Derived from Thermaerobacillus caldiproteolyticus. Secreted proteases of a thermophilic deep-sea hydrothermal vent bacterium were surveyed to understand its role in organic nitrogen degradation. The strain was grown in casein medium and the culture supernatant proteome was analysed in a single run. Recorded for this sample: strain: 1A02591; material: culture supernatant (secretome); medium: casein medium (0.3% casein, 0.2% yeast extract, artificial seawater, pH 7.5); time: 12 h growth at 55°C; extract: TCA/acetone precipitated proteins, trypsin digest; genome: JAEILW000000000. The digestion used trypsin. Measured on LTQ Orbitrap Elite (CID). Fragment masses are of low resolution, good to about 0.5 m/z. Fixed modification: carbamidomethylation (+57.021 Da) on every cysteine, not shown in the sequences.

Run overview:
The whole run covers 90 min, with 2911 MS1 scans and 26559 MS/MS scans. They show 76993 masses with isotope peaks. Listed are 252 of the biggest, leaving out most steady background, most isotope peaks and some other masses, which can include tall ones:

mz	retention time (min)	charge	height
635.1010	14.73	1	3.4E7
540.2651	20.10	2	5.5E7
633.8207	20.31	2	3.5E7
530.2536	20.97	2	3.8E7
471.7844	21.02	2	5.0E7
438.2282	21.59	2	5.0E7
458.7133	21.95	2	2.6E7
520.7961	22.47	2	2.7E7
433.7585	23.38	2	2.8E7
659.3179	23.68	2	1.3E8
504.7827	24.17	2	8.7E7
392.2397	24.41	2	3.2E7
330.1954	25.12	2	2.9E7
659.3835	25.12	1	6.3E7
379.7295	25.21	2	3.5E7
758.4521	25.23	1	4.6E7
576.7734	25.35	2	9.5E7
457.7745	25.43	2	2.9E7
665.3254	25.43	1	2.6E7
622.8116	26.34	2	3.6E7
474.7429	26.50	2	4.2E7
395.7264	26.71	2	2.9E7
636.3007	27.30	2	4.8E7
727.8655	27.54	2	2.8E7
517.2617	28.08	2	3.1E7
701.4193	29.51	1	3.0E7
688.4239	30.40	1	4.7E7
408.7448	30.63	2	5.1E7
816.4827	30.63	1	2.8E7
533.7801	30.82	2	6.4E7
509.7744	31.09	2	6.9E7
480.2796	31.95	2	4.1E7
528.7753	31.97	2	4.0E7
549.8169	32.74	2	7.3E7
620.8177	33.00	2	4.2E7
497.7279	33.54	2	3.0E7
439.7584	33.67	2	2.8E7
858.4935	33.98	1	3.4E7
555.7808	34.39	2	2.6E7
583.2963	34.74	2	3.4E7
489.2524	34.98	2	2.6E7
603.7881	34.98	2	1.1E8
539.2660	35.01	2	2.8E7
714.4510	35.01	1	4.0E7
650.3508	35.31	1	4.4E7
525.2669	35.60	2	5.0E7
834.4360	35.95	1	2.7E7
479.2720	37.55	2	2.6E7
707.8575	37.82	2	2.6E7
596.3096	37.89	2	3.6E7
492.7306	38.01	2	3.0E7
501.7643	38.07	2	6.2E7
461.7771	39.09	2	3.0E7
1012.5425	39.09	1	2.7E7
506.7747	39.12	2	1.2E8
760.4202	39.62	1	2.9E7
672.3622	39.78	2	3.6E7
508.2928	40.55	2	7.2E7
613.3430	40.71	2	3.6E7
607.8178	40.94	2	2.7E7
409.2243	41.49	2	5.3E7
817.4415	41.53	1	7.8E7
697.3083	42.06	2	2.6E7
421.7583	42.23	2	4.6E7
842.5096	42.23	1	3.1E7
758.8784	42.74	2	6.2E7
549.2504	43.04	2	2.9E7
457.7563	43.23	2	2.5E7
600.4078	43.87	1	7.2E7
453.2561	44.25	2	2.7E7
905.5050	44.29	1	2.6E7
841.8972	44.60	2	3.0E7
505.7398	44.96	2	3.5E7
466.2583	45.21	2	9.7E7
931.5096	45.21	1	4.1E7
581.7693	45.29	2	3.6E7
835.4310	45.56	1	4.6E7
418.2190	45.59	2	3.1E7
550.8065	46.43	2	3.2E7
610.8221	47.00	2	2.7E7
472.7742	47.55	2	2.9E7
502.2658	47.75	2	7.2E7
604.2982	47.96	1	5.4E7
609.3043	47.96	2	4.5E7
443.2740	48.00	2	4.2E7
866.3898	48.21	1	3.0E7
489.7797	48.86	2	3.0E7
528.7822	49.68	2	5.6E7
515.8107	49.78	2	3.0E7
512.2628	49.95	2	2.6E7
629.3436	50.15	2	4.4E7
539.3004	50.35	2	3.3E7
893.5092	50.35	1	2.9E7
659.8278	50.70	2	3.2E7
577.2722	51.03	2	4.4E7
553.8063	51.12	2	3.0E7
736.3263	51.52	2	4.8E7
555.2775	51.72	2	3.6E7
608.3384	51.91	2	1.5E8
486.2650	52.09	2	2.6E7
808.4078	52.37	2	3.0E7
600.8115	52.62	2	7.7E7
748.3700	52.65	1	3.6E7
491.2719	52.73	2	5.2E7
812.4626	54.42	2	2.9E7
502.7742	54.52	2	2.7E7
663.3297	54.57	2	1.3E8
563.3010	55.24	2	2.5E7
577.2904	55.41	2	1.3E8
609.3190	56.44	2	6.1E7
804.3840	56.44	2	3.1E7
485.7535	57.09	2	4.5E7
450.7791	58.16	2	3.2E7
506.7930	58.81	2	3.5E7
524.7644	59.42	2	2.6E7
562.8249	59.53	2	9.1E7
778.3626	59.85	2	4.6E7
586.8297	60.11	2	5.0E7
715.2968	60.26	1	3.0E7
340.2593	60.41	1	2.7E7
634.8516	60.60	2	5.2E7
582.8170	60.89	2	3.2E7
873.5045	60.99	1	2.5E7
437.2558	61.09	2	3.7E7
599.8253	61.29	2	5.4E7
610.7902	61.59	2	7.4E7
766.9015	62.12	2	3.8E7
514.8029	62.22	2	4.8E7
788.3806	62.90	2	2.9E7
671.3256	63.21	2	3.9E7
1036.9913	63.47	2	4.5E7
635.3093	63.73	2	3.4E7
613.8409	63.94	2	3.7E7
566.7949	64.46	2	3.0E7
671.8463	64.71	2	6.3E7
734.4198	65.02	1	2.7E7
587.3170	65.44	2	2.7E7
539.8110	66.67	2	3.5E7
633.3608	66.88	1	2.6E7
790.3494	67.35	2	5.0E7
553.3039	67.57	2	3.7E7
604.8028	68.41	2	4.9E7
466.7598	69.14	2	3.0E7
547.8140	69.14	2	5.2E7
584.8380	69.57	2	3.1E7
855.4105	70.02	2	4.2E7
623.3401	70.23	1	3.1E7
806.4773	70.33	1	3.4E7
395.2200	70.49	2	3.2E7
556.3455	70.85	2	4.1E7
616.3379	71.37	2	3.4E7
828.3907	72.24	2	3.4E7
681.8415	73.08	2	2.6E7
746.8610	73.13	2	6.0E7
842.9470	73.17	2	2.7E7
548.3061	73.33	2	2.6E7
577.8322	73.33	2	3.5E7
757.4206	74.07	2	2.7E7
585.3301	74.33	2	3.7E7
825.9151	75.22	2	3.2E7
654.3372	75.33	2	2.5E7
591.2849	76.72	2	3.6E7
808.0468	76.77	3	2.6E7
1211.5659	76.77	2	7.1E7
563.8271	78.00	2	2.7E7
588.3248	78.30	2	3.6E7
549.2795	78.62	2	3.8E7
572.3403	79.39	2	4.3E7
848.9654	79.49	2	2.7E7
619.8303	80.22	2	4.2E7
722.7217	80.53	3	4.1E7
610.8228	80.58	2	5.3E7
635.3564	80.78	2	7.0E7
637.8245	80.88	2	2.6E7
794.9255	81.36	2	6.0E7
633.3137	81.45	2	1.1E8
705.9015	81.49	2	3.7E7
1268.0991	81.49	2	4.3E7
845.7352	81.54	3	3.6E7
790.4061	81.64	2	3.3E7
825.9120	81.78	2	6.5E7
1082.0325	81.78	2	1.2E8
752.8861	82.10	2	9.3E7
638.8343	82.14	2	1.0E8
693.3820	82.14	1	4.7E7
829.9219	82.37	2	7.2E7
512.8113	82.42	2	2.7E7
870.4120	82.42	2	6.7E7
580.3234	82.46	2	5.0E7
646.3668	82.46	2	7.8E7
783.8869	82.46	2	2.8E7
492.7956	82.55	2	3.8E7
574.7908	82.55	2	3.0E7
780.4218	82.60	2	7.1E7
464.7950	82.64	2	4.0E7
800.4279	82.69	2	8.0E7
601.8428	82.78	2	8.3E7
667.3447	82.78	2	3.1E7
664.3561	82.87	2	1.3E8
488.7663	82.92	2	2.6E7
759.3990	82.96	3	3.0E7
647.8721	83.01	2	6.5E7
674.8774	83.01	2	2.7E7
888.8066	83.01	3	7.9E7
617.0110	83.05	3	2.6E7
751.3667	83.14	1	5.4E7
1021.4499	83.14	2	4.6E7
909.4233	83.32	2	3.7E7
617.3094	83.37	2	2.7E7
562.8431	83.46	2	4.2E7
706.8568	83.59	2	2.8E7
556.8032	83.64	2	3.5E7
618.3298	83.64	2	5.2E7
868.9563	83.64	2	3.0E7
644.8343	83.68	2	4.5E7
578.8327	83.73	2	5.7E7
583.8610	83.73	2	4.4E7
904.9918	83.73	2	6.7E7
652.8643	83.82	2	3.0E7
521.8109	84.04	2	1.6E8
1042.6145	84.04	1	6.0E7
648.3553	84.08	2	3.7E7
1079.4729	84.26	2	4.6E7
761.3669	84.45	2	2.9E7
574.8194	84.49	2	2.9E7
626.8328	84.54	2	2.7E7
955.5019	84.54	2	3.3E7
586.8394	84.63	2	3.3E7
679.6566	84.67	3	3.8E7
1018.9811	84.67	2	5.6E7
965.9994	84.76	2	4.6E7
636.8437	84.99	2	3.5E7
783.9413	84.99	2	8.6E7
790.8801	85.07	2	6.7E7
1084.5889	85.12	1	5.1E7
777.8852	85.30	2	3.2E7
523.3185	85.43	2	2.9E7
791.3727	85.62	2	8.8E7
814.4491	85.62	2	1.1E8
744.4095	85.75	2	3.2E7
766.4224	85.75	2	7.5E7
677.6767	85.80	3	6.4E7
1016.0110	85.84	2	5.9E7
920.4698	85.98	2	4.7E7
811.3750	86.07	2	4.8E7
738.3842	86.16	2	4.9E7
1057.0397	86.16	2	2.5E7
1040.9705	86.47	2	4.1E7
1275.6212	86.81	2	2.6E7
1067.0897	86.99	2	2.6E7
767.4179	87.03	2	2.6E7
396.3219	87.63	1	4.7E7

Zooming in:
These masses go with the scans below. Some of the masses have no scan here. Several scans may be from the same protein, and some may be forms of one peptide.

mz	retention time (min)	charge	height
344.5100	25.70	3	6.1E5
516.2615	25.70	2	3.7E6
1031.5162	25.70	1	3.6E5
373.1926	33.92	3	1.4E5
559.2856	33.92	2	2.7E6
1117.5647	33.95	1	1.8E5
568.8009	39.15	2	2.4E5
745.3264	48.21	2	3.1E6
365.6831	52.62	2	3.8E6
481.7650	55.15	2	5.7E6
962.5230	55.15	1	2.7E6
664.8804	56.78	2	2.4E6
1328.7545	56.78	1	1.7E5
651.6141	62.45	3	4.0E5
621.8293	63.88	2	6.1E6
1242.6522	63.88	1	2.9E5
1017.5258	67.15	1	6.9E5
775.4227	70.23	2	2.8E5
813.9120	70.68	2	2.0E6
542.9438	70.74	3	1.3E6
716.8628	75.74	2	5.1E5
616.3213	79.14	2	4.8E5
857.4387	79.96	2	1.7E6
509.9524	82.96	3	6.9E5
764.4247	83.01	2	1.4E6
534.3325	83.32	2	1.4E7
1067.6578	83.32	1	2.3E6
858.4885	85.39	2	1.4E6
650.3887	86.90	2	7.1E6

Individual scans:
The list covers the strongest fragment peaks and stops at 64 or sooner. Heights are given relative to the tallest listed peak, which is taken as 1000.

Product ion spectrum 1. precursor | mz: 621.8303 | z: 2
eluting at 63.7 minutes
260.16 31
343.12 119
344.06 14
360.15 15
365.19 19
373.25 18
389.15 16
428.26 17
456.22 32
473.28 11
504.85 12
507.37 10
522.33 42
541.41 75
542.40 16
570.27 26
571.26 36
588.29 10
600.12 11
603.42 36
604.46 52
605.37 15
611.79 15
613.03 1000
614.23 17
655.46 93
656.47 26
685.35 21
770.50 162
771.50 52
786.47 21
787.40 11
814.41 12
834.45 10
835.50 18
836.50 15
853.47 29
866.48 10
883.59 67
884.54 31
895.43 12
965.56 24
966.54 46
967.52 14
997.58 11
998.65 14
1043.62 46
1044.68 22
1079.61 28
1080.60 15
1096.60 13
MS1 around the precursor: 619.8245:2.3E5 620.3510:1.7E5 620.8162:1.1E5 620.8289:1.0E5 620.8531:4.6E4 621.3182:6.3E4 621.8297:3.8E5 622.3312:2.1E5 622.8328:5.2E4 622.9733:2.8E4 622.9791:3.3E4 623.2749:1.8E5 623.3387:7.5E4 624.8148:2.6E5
Possible identities:
- QACLDNPALLK (99%)
Protein: Alanine dehydrogenase (HNR31_000555, A0A7W0BXA1, Thermaerobacillus caldiproteolyticus)
Labelled peaks: 613.03 precursor-H2O++, 770.50 y7, 343.12 b3-NH3, 655.46 y6, 541.41 y5, 883.59 y8, 771.50 y7 13C, 1043.62 y9, 966.54 b9-NH3, 522.33 y9++, 571.26 b5-NH3, 456.22 b4-NH3, 884.54 y8 13C, 260.16 y2, 853.47 b8-NH3, 1079.61 b10-NH3, 570.27 b5-H2O, 656.47 y6 13C, 965.56 b9-H2O, 1044.68 y9 13C, 685.35 b6-NH3, 542.40 y5 13C, 1080.60 b10-NH3 13C, 967.52 b9-NH3 13C

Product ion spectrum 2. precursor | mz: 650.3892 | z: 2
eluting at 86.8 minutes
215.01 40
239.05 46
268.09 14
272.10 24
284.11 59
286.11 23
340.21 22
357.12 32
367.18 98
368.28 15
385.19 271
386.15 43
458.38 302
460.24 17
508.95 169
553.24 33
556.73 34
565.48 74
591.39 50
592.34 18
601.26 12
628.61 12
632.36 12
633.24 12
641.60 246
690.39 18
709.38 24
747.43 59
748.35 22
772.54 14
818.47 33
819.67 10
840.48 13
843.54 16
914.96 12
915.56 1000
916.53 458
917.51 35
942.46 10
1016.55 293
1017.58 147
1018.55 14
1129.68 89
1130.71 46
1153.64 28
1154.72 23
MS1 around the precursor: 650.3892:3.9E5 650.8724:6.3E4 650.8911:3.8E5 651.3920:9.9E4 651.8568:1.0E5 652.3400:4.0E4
Possible identities:
- VAITPAGVMTLVK (99%)
Protein: Alanine dehydrogenase (HNR31_000555, A0A7W0BXA1, Thermaerobacillus caldiproteolyticus)
Labelled peaks: 915.56 y9, 916.53 y9 13C, 458.38 y9++, 1016.55 y10, 385.19 b4, 641.60 precursor-H2O++, 508.95 y10++, 1017.58 y10 13C, 367.18 b4-H2O, 1129.68 y11, 565.48 y11++, 747.43 y7, 284.11 b3, 591.39 y5, 1130.71 y11 13C, 386.15 b4 13C, 553.24 b6, 818.47 y8, 357.12 a4, 1153.64 b12, 709.38 b8, 1154.72 b12 13C, 748.35 y7 13C, 368.28 b4-H2O 13C, 840.48 b9

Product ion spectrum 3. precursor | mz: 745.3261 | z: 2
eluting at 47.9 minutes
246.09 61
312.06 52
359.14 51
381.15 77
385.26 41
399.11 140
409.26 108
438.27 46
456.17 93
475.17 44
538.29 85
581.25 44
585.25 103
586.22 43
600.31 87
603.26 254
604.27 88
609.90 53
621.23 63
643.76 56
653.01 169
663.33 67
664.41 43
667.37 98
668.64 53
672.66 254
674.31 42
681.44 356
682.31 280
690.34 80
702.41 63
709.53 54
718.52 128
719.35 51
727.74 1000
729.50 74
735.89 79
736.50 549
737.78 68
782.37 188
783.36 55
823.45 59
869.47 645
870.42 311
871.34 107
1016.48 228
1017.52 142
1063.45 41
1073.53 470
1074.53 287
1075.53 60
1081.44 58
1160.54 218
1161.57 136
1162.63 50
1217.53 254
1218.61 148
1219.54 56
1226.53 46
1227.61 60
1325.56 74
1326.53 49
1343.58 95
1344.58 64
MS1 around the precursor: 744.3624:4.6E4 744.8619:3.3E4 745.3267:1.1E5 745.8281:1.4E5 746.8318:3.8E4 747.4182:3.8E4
Possible identities:
- GAGSGSGFSDEEYVK (99%)
Protein: Alanine dehydrogenase (HNR31_000555, A0A7W0BXA1, Thermaerobacillus caldiproteolyticus)
Labelled peaks: 869.47 y7, 736.50 precursor-H2O++, 1073.53 y9, 681.44 y13++, 870.42 y7 13C, 1074.53 y9 13C, 603.26 b8-H2O, 1217.53 y11, 1016.48 y8, 1160.54 y10, 782.37 y6, 653.01 y12++, 1218.61 y11 13C, 1017.52 y8 13C, 399.11 b6-H2O, 1161.57 y10 13C, 409.26 y3, 667.37 y5, 1343.58 b14, 456.17 b7-H2O, 604.27 b8-H2O 13C, 600.31 y11-H2O++, 538.29 y4, 690.34 b9-H2O, 1325.56 b14-H2O, 621.23 b8, 246.09 y2, 823.45 b10, 1081.44 b12, 783.36 y6 13C, 312.06 b5-H2O, 1326.53 b14-H2O 13C, 1226.53 b13-H2O, 1063.45 b12-H2O

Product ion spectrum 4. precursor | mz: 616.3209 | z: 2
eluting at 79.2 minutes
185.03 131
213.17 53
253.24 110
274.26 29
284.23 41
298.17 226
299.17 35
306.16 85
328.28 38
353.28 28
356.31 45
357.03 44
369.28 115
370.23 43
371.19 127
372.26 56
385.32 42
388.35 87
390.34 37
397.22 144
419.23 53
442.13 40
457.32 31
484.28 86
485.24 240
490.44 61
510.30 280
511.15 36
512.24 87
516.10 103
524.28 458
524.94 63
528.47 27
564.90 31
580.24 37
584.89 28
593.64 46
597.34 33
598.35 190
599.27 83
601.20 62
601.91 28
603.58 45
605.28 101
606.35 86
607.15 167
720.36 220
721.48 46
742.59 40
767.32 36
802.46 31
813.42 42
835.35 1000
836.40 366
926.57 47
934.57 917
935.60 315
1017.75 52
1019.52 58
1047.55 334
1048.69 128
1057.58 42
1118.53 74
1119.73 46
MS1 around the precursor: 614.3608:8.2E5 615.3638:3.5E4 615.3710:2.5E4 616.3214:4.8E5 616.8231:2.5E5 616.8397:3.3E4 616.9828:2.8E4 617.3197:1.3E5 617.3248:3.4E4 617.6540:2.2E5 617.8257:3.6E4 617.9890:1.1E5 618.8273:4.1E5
Possible identities:
- IAIVDDDAIMR (99%)
Protein: Diguanylate cyclase (GGDEF)-like protein (HNR31_000953, A0A7V9Z575, Thermaerobacillus caldiproteolyticus)
Labelled peaks: 835.35 y7, 934.57 y8, 524.28 y9++, 836.40 y7 13C, 1047.55 y9, 935.60 y8 13C, 298.17 b3, 720.36 y6, 607.15 precursor-H2O++, 397.22 b4, 185.03 b2, 1048.69 y9 13C, 369.28 a4, 605.28 y5, 512.24 b5, 484.28 a5, 306.16 y2, 1118.53 y10, 419.23 y3, 926.57 b9, 721.48 y6 13C, 813.42 b8, 1057.58 b10

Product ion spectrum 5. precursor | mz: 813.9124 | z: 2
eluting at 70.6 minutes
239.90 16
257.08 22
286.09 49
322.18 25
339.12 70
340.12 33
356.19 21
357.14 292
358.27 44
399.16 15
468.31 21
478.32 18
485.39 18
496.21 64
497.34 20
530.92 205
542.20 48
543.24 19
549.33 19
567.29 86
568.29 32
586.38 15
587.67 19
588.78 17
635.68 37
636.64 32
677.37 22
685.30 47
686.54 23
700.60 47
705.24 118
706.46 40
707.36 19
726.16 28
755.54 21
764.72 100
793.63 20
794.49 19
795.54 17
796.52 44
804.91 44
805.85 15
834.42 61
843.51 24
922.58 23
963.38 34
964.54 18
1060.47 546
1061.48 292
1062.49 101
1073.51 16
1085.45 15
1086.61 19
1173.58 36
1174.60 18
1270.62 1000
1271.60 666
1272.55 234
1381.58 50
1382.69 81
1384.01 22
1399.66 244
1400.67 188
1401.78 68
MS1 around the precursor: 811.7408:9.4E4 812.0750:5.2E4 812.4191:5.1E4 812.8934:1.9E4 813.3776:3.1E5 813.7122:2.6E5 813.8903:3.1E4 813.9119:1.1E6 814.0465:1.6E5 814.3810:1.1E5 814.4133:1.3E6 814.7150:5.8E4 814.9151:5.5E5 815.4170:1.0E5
Possible identities:
- VKEPLPEEYGYFR (99%)
Protein: Alanine dehydrogenase (HNR31_000555, A0A7W0BXA1, Thermaerobacillus caldiproteolyticus)
Labelled peaks: 1270.62 y10, 1271.60 y10 13C, 1060.47 y8, 1061.48 y8 13C, 357.14 b3, 1399.66 y11, 530.92 y8++, 1400.67 y11 13C, 705.24 y5, 764.72 y12++, 567.29 b5, 1382.69 y11-NH3, 339.12 b3-H2O, 834.42 y6, 1381.58 y11-H2O, 542.20 y4, 804.91 precursor-H2O++, 358.27 b3 13C, 1173.58 y9, 963.38 y7, 568.29 b5 13C, 322.18 y2, 922.58 b8, 468.31 y3-NH3, 543.24 y4 13C, 549.33 b5-H2O, 964.54 y7 13C, 1174.60 y9 13C

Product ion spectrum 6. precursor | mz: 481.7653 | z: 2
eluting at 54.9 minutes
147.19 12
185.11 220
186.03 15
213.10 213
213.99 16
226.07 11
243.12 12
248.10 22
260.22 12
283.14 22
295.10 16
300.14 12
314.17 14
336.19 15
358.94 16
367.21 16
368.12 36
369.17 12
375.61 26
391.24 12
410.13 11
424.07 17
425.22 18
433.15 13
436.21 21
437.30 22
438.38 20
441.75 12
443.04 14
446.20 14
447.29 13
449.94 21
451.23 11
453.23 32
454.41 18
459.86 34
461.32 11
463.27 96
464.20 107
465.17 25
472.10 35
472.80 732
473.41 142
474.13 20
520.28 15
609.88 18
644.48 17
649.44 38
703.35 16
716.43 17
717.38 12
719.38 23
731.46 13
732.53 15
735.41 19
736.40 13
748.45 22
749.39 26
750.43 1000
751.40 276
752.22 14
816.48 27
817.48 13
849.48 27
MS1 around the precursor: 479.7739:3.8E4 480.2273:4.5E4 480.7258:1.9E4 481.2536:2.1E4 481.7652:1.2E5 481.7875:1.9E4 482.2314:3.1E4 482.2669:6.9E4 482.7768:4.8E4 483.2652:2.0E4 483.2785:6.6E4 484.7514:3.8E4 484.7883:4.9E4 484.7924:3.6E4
Possible identities:
- LVTEEMIK (99%)
Protein: Alanine dehydrogenase (HNR31_000555, A0A7W0BXA1, Thermaerobacillus caldiproteolyticus)
Labelled peaks: 750.43 y6, 472.80 precursor-H2O++, 751.40 y6 13C, 185.11 a2, 213.10 b2, 649.44 y5, 849.48 y7, 816.48 b7, 817.48 b7 13C

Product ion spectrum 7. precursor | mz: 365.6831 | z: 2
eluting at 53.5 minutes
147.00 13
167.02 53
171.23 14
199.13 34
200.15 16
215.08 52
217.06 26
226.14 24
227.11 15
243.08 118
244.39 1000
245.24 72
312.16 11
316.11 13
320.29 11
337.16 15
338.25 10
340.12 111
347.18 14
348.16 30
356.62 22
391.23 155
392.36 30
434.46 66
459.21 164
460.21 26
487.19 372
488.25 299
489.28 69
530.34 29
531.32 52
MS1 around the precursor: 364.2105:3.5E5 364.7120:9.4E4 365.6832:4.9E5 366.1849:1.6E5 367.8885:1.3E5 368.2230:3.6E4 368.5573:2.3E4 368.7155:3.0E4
Possible identities: no reliable match

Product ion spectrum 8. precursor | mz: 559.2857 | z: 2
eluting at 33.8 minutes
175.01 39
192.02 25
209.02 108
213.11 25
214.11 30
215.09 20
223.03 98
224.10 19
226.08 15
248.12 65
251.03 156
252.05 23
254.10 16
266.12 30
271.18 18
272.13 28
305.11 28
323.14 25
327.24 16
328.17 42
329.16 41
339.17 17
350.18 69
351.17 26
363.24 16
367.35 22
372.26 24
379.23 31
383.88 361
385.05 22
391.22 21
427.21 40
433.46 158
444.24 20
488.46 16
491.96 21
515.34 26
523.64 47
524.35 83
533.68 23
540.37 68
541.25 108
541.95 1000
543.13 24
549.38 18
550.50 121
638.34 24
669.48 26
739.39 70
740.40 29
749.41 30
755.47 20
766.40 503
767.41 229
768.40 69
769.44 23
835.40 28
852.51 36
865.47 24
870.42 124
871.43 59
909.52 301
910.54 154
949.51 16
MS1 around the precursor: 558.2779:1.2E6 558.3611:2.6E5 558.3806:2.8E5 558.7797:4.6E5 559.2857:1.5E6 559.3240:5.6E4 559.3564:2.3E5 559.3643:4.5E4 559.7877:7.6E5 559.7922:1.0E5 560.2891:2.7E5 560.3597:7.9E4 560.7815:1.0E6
Possible identities:
- AHGLTFQDTK (99%)
Protein: Alanine dehydrogenase (HNR31_000555, A0A7W0BXA1, Thermaerobacillus caldiproteolyticus)
Labelled peaks: 909.52 y8, 910.54 y8 13C, 870.42 b8, 550.50 precursor-H2O++, 209.02 b2, 739.39 y6, 871.43 b8 13C, 379.23 b4, 266.12 b3, 740.40 y6 13C, 835.40 y7-NH3, 638.34 y5, 755.47 b7, 363.24 y3

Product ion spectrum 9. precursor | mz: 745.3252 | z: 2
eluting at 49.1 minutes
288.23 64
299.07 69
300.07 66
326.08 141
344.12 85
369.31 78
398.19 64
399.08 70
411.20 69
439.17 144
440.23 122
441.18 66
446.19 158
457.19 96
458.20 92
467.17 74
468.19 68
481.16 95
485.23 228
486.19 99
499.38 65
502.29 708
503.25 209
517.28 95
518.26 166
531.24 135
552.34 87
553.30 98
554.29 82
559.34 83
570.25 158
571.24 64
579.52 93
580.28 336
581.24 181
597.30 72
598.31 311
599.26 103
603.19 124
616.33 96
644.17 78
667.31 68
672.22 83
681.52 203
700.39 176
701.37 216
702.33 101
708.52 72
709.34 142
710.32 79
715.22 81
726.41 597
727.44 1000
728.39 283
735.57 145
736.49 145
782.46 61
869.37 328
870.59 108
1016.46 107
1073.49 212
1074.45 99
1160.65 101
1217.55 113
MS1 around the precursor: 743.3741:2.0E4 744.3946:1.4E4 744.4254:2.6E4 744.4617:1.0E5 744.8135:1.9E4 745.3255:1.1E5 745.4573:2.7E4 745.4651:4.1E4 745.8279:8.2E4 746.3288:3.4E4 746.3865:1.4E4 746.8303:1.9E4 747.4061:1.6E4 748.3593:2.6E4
The same precursor as scan 3. Shared peaks include that scan's y5, y6, y7, y8, y9, y10, y11 and y13++.
Possible identities:
- GAGSGSGFSDEEYVK (99%)
Protein: Alanine dehydrogenase (HNR31_000555, A0A7W0BXA1, Thermaerobacillus caldiproteolyticus)
Labelled peaks: 869.37 y7, 1073.49 y9, 681.52 y13++, 603.19 b8-H2O, 1217.55 y11, 1016.46 y8, 1160.65 y10, 1074.45 y9 13C, 399.08 b6-H2O, 667.31 y5, 782.46 y6

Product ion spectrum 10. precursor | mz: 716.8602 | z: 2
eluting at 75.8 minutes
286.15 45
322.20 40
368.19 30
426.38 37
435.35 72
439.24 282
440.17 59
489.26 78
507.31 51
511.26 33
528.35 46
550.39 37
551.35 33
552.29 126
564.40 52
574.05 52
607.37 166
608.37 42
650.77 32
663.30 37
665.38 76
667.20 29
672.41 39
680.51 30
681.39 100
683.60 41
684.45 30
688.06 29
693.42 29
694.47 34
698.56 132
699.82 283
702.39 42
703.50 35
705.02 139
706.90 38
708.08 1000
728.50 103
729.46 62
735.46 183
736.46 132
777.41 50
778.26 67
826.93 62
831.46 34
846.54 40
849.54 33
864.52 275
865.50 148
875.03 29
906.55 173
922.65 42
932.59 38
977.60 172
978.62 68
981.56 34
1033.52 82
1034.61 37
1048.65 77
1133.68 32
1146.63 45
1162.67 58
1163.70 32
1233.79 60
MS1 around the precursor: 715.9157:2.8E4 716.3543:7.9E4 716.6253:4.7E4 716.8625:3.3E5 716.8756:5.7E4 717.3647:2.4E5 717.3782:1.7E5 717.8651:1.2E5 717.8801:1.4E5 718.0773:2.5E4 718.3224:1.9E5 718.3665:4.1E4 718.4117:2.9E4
Possible identities:
- QAANALEQGDLFR (99%)
Protein: Galactokinase (galK, A0A7W0BYK9, Thermaerobacillus caldiproteolyticus)
Labelled peaks: 708.08 precursor-H2O++, 439.24 b5-NH3, 864.52 y7, 735.46 y6, 977.60 y8, 607.37 y5, 698.56 b7, 552.29 b6-NH3, 681.39 b7-NH3, 1048.65 y9, 435.35 y3, 978.62 y8 13C, 1233.79 y11, 440.17 b5-NH3 13C, 1162.67 y10, 608.37 y5 13C, 322.20 y2, 846.54 y7-H2O, 550.39 y4, 981.56 b10-NH3, 1163.70 y10 13C, 680.51 b7-H2O

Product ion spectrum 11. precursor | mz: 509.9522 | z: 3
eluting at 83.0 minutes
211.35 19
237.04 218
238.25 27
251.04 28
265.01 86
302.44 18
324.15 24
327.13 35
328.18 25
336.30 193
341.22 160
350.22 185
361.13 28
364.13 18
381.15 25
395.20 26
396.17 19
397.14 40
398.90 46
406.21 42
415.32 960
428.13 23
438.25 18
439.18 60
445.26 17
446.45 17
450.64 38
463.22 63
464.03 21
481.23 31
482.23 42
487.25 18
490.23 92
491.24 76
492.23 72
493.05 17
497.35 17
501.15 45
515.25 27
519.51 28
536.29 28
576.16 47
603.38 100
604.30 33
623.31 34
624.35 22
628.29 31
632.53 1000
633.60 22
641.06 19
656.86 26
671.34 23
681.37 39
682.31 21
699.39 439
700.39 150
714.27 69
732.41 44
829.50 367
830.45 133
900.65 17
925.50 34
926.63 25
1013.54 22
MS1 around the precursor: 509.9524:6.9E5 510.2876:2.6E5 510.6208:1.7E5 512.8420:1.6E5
Possible identities:
- TYLHLAPELELTK (99%)
Protein: Alanine dehydrogenase (HNR31_000555, A0A7W0BXA1, Thermaerobacillus caldiproteolyticus)
Labelled peaks: 632.53 y11++, 415.32 y7++, 699.39 b6, 829.50 y7, 237.04 a2, 350.22 a3 or b6++, 341.22 b6-H2O++, 700.39 b6 13C, 830.45 y7 13C, 603.38 y5, 490.23 y4, 265.01 b2, 463.22 b8++, 398.90 b7++, 732.41 y6, 681.37 b6-H2O, 925.50 b8, 604.30 y5 13C, 628.29 b5, 515.25 b4, 926.63 b8 13C, 1013.54 y9, 682.31 b6-H2O 13C

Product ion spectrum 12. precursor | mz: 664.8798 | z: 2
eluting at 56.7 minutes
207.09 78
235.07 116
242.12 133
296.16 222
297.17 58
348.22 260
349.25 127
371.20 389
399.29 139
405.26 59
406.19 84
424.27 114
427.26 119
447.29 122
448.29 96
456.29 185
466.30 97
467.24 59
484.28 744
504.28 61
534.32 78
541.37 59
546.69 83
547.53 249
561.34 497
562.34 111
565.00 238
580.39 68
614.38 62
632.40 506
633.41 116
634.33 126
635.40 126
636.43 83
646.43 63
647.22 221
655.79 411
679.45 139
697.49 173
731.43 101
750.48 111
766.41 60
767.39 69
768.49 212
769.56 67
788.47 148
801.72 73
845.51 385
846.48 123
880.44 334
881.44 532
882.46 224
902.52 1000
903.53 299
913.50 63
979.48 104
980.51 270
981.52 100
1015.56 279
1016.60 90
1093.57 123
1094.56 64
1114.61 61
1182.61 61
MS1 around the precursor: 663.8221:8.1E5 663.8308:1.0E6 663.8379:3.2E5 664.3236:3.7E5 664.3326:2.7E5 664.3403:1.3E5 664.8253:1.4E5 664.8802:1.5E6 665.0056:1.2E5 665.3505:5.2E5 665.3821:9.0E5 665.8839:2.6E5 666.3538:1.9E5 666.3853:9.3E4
Possible identities:
- VTIIGGGVAGTNAAK (99%)
Protein: Alanine dehydrogenase (HNR31_000555, A0A7W0BXA1, Thermaerobacillus caldiproteolyticus)
Labelled peaks: 902.52 y11, 484.28 b5, 632.40 y7, 561.34 y6, 655.79 precursor-H2O++, 845.51 y10, 903.53 y11 13C, 1015.56 y12, 565.00 y13++, 296.16 b3-H2O, 768.49 b9, 456.29 a5, 697.49 b8, 788.47 y9, 399.29 a4, 679.45 b8-H2O, 846.48 y10 13C, 1093.57 b13-H2O, 427.26 b4, 633.41 y7 13C, 562.34 y6 13C, 750.48 b9-H2O, 731.43 y8, 466.30 b5-H2O, 1016.60 y12 13C, 580.39 b7-H2O, 769.56 b9 13C, 614.38 y7-H2O, 504.28 y5, 1182.61 b14, 541.37 b6

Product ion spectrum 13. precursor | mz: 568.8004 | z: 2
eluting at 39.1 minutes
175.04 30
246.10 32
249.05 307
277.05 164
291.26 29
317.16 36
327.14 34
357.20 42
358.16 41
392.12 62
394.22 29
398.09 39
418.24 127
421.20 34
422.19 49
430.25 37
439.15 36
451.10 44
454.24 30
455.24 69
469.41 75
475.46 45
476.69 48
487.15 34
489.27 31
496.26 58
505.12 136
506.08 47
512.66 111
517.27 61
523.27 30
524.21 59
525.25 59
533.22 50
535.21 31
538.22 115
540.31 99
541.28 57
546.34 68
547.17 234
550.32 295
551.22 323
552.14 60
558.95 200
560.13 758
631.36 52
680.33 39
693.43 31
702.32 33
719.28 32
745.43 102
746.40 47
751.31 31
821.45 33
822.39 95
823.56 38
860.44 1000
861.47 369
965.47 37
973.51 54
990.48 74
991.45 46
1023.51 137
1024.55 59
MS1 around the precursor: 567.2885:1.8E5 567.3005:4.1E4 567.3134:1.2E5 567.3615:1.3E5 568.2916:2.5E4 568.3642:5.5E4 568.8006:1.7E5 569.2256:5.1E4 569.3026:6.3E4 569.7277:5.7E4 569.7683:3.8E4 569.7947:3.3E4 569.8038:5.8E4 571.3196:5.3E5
Possible identities:
- IYDNNVTAVK (99%)
Protein: Multiple sugar transport system ATP-binding protein (HNR31_001548, A0A7V9Z658, Thermaerobacillus caldiproteolyticus)
Labelled peaks: 860.44 y8, 560.13 precursor-H2O++, 861.47 y8 13C, 249.05 a2, 277.05 b2, 1023.51 y9, 418.24 y4, 512.66 y9++, 745.43 y7, 990.48 b9, 392.12 b3, 517.27 y5, 1024.55 y9 13C, 973.51 b9-NH3, 631.36 y6, 746.40 y7 13C, 991.45 b9 13C, 317.16 y3, 702.32 b6-NH3, 246.10 y2, 719.28 b6, 489.27 b4-NH3

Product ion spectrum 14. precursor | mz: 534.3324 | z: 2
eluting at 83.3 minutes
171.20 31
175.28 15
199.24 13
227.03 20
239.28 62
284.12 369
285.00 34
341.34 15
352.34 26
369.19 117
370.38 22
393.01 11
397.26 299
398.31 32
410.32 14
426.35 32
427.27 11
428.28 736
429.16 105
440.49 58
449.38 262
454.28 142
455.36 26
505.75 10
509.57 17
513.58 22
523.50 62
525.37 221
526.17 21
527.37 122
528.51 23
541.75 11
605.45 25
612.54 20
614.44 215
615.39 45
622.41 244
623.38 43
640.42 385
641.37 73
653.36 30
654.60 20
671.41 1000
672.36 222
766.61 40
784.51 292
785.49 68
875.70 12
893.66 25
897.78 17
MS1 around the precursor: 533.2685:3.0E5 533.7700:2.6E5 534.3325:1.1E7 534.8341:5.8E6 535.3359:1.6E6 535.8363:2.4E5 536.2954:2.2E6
Possible identities:
- GILLGSVPGVR (99%)
Protein: Alanine dehydrogenase (HNR31_000555, A0A7W0BXA1, Thermaerobacillus caldiproteolyticus)
Labelled peaks: 671.41 y7, 428.28 y4, 640.42 b7, 284.12 b3, 397.26 b4, 784.51 y8, 449.38 y9++, 622.41 b7-H2O, 672.36 y7 13C, 525.37 precursor-H2O++, 614.44 y6, 454.28 b5, 527.37 y5, 429.16 y4 13C, 641.37 b7 13C, 785.49 y8 13C, 615.39 y6 13C, 623.38 b7-H2O 13C, 398.31 b4 13C, 426.35 a5, 171.20 b2, 653.36 y7-H2O, 455.36 b5 13C, 893.66 b10, 528.51 y5 13C

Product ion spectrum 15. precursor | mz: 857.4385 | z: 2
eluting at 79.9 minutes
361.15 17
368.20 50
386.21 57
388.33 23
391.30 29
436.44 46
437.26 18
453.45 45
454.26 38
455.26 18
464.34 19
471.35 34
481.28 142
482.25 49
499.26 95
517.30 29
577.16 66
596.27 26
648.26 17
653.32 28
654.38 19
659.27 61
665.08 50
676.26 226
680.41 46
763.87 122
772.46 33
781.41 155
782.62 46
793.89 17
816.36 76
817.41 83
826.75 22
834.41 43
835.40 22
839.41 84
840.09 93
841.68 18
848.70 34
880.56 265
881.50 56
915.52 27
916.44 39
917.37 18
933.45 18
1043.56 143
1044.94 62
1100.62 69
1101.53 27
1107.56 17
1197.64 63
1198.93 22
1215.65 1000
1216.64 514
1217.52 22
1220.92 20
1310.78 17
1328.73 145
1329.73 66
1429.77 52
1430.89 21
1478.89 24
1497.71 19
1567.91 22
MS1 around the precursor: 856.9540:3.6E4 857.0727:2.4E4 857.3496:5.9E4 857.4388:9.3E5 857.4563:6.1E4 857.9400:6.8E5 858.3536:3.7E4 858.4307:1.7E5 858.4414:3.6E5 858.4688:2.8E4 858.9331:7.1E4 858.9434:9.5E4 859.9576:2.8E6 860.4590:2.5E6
Possible identities:
- GINTLN(+0.98)GYVTYEAVAK (98%)
Protein: Alanine dehydrogenase (HNR31_000555, A0A7W0BXA1, Thermaerobacillus caldiproteolyticus)
Labelled peaks: 1215.65 y11, 1216.64 y11 13C, 880.56 y8, 781.41 y7, 1328.73 y12, 1043.56 y9, 481.28 b5-H2O, 499.26 b5, 817.41 b8-NH3, 816.36 b8-H2O, 1100.62 y10, 1329.73 y12 13C, 386.21 b4, 881.50 y8 13C, 1429.77 y13, 665.08 y12++, 368.20 b4-H2O, 680.41 y6, 834.41 b8, 916.44 b9-NH3, 471.35 a5, 772.46 y14++, 517.30 y5, 653.32 b7-H2O, 915.52 b9-H2O, 1101.53 y10 13C, 596.27 b6-H2O, 1478.89 b14-H2O, 388.33 y4, 835.40 b8 13C, 1567.91 b15, 1430.89 y13 13C, 917.37 b9-NH3 13C, 933.45 b9

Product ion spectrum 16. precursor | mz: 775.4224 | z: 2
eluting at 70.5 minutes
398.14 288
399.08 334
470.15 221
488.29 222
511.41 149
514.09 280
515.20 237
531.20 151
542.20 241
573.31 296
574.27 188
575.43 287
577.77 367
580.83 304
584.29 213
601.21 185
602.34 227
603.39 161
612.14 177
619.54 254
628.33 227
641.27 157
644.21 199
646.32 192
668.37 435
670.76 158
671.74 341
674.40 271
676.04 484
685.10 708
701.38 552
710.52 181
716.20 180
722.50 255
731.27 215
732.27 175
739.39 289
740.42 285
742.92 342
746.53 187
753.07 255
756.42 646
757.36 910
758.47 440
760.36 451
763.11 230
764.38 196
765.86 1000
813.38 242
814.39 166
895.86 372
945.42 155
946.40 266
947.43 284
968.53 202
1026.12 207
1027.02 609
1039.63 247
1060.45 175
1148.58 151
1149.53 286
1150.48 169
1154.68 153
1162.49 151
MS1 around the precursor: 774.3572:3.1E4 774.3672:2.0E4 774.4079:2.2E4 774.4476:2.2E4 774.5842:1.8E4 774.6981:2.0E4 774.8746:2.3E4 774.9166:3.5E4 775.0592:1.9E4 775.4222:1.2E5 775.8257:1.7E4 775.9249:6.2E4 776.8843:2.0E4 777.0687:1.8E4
Possible identities: none found

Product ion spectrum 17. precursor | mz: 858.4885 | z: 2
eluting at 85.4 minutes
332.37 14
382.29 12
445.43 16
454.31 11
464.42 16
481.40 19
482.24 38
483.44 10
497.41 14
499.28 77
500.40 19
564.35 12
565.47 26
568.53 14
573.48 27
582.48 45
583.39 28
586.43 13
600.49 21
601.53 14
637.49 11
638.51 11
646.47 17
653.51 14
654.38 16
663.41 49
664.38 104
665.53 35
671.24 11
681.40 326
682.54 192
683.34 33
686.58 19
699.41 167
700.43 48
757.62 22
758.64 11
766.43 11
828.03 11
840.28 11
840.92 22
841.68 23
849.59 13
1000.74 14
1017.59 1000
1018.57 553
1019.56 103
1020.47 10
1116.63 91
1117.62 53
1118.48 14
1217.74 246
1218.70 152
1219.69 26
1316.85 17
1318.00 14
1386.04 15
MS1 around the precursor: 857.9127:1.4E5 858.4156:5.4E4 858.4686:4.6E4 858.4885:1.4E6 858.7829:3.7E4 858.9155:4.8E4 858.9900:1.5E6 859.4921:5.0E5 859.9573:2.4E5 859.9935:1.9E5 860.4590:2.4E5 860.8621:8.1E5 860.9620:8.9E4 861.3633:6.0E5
Possible identities:
- ALTNVTVPYALQIANK (99%)
Protein: Alanine dehydrogenase (HNR31_000555, A0A7W0BXA1, Thermaerobacillus caldiproteolyticus)
Labelled peaks: 1017.59 y9, 1018.57 y9 13C, 681.40 b7-H2O, 1217.74 y11, 699.41 b7, 1218.70 y11 13C, 1116.63 y10, 499.28 b5, 1117.62 y10 13C, 700.43 b7 13C, 582.48 b6-H2O, 482.24 b5-NH3, 573.48 y5, 500.40 b5 13C

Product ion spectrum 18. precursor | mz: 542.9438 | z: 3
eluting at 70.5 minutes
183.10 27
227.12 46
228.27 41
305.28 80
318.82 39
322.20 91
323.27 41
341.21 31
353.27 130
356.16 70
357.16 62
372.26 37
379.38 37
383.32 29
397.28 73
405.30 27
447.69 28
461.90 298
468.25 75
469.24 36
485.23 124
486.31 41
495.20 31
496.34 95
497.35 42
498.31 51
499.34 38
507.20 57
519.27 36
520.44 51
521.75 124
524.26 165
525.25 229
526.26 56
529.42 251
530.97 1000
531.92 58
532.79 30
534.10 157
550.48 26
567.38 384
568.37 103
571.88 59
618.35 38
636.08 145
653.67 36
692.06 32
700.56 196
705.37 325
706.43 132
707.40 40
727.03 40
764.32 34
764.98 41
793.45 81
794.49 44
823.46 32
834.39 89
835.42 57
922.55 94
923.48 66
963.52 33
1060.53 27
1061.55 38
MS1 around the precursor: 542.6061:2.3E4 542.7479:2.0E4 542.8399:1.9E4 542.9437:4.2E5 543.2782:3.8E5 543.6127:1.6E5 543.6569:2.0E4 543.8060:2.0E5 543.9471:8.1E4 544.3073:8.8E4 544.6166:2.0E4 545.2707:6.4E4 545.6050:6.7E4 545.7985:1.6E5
The same neutral mass as scan 5, in a different charge state and at about the same time. Shared peaks include scan 5's b8, y2, y5, y6, y7, y8, y8++ and y12++.
Possible identities:
- VKEPLPEEYGYFR (99%)
Protein: Alanine dehydrogenase (HNR31_000555, A0A7W0BXA1, Thermaerobacillus caldiproteolyticus)
Labelled peaks: 530.97 y8++, 567.38 b5, 705.37 y5, 461.90 b8++, 525.25 y4-NH3, 700.56 y11++, 524.26 y4-H2O, 636.08 y10++, 706.43 y5 13C, 353.27 y5++, 485.23 y3, 521.75 y8-H2O++, 568.37 b5 13C, 922.55 b8, 322.20 y2, 834.39 y6, 793.45 b7, 468.25 y3-NH3, 397.28 b7++, 923.48 b8 13C, 571.88 b10++, 835.42 y6 13C, 526.26 y4-NH3 13C, 794.49 b7 13C, 486.31 y3 13C, 727.03 b12++, 764.32 y12++, 963.52 y7, 1060.53 y8

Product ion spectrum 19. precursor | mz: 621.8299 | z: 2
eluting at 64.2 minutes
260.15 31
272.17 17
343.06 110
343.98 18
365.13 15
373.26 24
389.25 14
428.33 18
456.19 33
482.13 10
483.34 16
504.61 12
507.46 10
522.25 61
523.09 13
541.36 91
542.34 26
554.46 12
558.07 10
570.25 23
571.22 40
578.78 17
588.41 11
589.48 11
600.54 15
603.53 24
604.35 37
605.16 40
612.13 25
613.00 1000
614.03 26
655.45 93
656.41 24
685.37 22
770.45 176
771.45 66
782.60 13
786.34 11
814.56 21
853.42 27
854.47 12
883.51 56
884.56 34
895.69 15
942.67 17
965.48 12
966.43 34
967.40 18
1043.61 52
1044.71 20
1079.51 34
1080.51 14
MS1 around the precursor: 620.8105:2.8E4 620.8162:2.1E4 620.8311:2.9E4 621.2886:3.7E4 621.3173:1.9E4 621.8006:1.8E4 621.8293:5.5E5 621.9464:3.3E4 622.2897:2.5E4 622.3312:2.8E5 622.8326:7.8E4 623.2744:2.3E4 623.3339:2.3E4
Same precursor as scan 1. Recurring here: that scan's y2, y5, y6, y7, y8, y9 and y9++.
Possible identities:
- QACLDNPALLK (99%)
Protein: Alanine dehydrogenase (HNR31_000555, A0A7W0BXA1, Thermaerobacillus caldiproteolyticus)
Labelled peaks: 613.00 precursor-H2O++, 770.45 y7, 343.06 b3-NH3, 655.45 y6, 541.36 y5, 771.45 y7 13C, 522.25 y9++, 883.51 y8, 1043.61 y9, 571.22 b5-NH3, 1079.51 b10-NH3, 884.56 y8 13C, 966.43 b9-NH3, 456.19 b4-NH3, 260.15 y2, 853.42 b8-NH3, 542.34 y5 13C, 656.41 y6 13C, 373.26 y3, 570.25 b5-H2O, 685.37 b6-NH3, 1044.71 y9 13C, 967.40 b9-NH3 13C, 1080.51 b10-NH3 13C, 854.47 b8-NH3 13C

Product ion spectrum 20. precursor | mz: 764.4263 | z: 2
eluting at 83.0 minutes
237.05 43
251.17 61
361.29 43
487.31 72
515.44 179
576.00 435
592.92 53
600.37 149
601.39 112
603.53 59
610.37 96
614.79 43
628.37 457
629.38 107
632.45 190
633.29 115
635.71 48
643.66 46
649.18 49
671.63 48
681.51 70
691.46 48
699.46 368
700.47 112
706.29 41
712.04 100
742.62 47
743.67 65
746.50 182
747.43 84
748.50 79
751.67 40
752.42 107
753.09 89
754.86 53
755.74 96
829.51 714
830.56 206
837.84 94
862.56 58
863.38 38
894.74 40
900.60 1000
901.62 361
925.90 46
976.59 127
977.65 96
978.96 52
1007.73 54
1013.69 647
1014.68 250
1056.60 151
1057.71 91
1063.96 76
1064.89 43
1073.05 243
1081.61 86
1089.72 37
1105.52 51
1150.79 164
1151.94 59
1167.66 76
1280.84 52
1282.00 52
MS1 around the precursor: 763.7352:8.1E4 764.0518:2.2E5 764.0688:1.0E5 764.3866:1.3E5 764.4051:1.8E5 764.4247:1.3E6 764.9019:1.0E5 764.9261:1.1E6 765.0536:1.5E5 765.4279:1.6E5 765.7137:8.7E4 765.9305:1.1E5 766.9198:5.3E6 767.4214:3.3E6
The same neutral mass as scan 11, at another charge and at about the same time. Recurring here: scan 11's b4, b5, b6, y5, y7, y9 and y11++.
Possible identities:
- TYLHLAPELELTK (99%)
Protein: Alanine dehydrogenase (HNR31_000555, A0A7W0BXA1, Thermaerobacillus caldiproteolyticus)
Labelled peaks: 900.60 y8, 829.51 y7, 1013.69 y9, 628.37 b5, 576.00 y10++, 699.46 b6, 901.62 y8 13C, 1014.68 y9 13C, 830.56 y7 13C, 632.45 y11++, 515.44 b4, 1150.79 y10, 600.37 a5, 700.47 b6 13C, 629.38 b5 13C, 610.37 b5-H2O, 755.74 precursor-H2O++, 1167.66 b10, 487.31 a4, 681.51 b6-H2O, 1151.94 y10 13C, 603.53 y5, 1280.84 b11, 1282.00 b11 13C, 691.46 b12++, 361.29 y3

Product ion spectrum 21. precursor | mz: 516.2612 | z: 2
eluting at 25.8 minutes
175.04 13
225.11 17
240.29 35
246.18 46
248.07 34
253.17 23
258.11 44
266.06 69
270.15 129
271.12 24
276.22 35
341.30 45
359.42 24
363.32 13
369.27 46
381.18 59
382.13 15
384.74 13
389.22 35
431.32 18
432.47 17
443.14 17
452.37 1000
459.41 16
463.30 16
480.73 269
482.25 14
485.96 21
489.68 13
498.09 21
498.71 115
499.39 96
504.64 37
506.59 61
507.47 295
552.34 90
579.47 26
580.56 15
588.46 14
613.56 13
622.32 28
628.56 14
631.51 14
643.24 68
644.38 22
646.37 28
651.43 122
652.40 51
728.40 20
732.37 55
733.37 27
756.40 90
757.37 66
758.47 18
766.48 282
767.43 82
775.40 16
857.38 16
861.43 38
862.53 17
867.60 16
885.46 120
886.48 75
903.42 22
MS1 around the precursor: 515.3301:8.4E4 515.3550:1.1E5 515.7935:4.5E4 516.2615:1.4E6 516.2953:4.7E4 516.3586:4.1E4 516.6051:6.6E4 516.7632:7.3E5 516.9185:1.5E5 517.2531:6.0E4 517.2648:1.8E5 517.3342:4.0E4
Possible identities:
- AGHDVYIEK (99%)
Protein: Alanine dehydrogenase (HNR31_000555, A0A7W0BXA1, Thermaerobacillus caldiproteolyticus)
Labelled peaks: 452.37 y7++, 507.47 precursor-H2O++, 766.48 y6, 480.73 y8++, 651.43 y5, 885.46 b8, 552.34 y4, 756.40 b7, 767.43 y6 13C, 266.06 b3, 643.24 b6, 381.18 b4, 652.40 y5 13C, 258.11 y2-H2O, 276.22 y2, 389.22 y3, 248.07 b3-H2O, 903.42 y7, 644.38 b6 13C, 382.13 b4 13C

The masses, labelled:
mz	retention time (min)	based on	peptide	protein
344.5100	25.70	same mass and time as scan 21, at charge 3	AGHDVYIEK	Alanine dehydrogenase (A0A7W0BXA1)
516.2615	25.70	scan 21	AGHDVYIEK	Alanine dehydrogenase (A0A7W0BXA1)
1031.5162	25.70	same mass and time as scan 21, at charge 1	AGHDVYIEK	Alanine dehydrogenase (A0A7W0BXA1)
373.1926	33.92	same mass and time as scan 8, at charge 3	AHGLTFQDTK	Alanine dehydrogenase (A0A7W0BXA1)
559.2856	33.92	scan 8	AHGLTFQDTK	Alanine dehydrogenase (A0A7W0BXA1)
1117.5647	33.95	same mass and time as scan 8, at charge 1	AHGLTFQDTK	Alanine dehydrogenase (A0A7W0BXA1)
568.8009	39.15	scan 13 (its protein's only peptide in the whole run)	IYDNNVTAVK	Multiple sugar transport system ATP-binding protein (A0A7V9Z658) (rests on one peptide)
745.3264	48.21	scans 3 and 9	GAGSGSGFSDEEYVK	Alanine dehydrogenase (A0A7W0BXA1)
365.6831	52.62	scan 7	unassigned	-
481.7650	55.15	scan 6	LVTEEMIK	Alanine dehydrogenase (A0A7W0BXA1)
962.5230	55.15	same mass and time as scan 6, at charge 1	LVTEEMIK	Alanine dehydrogenase (A0A7W0BXA1)
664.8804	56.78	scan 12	VTIIGGGVAGTNAAK	Alanine dehydrogenase (A0A7W0BXA1)
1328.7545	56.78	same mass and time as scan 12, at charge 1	VTIIGGGVAGTNAAK	Alanine dehydrogenase (A0A7W0BXA1)
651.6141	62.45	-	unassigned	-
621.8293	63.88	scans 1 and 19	QACLDNPALLK	Alanine dehydrogenase (A0A7W0BXA1)
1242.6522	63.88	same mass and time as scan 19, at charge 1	QACLDNPALLK	Alanine dehydrogenase (A0A7W0BXA1)
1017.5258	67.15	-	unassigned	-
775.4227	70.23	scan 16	unassigned	-
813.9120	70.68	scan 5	VKEPLPEEYGYFR	Alanine dehydrogenase (A0A7W0BXA1)
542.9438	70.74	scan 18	VKEPLPEEYGYFR	Alanine dehydrogenase (A0A7W0BXA1)
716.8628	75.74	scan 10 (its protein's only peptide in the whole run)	QAANALEQGDLFR	galK (rests on one peptide)
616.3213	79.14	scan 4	IAIVDDDAIMR	Diguanylate cyclase (GGDEF)-like protein (A0A7V9Z575)
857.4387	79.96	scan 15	GINTLN(+0.98)GYVTYEAVAK	Alanine dehydrogenase (A0A7W0BXA1)
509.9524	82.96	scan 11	TYLHLAPELELTK	Alanine dehydrogenase (A0A7W0BXA1)
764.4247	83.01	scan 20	TYLHLAPELELTK	Alanine dehydrogenase (A0A7W0BXA1)
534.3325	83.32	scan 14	GILLGSVPGVR	Alanine dehydrogenase (A0A7W0BXA1)
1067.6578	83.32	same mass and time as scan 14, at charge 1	GILLGSVPGVR	Alanine dehydrogenase (A0A7W0BXA1)
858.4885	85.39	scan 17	ALTNVTVPYALQIANK	Alanine dehydrogenase (A0A7W0BXA1)
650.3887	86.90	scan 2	VAITPAGVMTLVK	Alanine dehydrogenase (A0A7W0BXA1)

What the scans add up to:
- Scans 1, 2, 3, 5, 6, 8, 9, 11, 12, 14, 15, 17, 18, 19, 20 and 21: 12 peptides of Alanine dehydrogenase (HNR31_000555, A0A7W0BXA1, Thermaerobacillus caldiproteolyticus). These scans cover residues 16-52, 73-85, 92-104, 156-166, 170-184, 248-255, 312-327 and 331-367 of its 373 residues.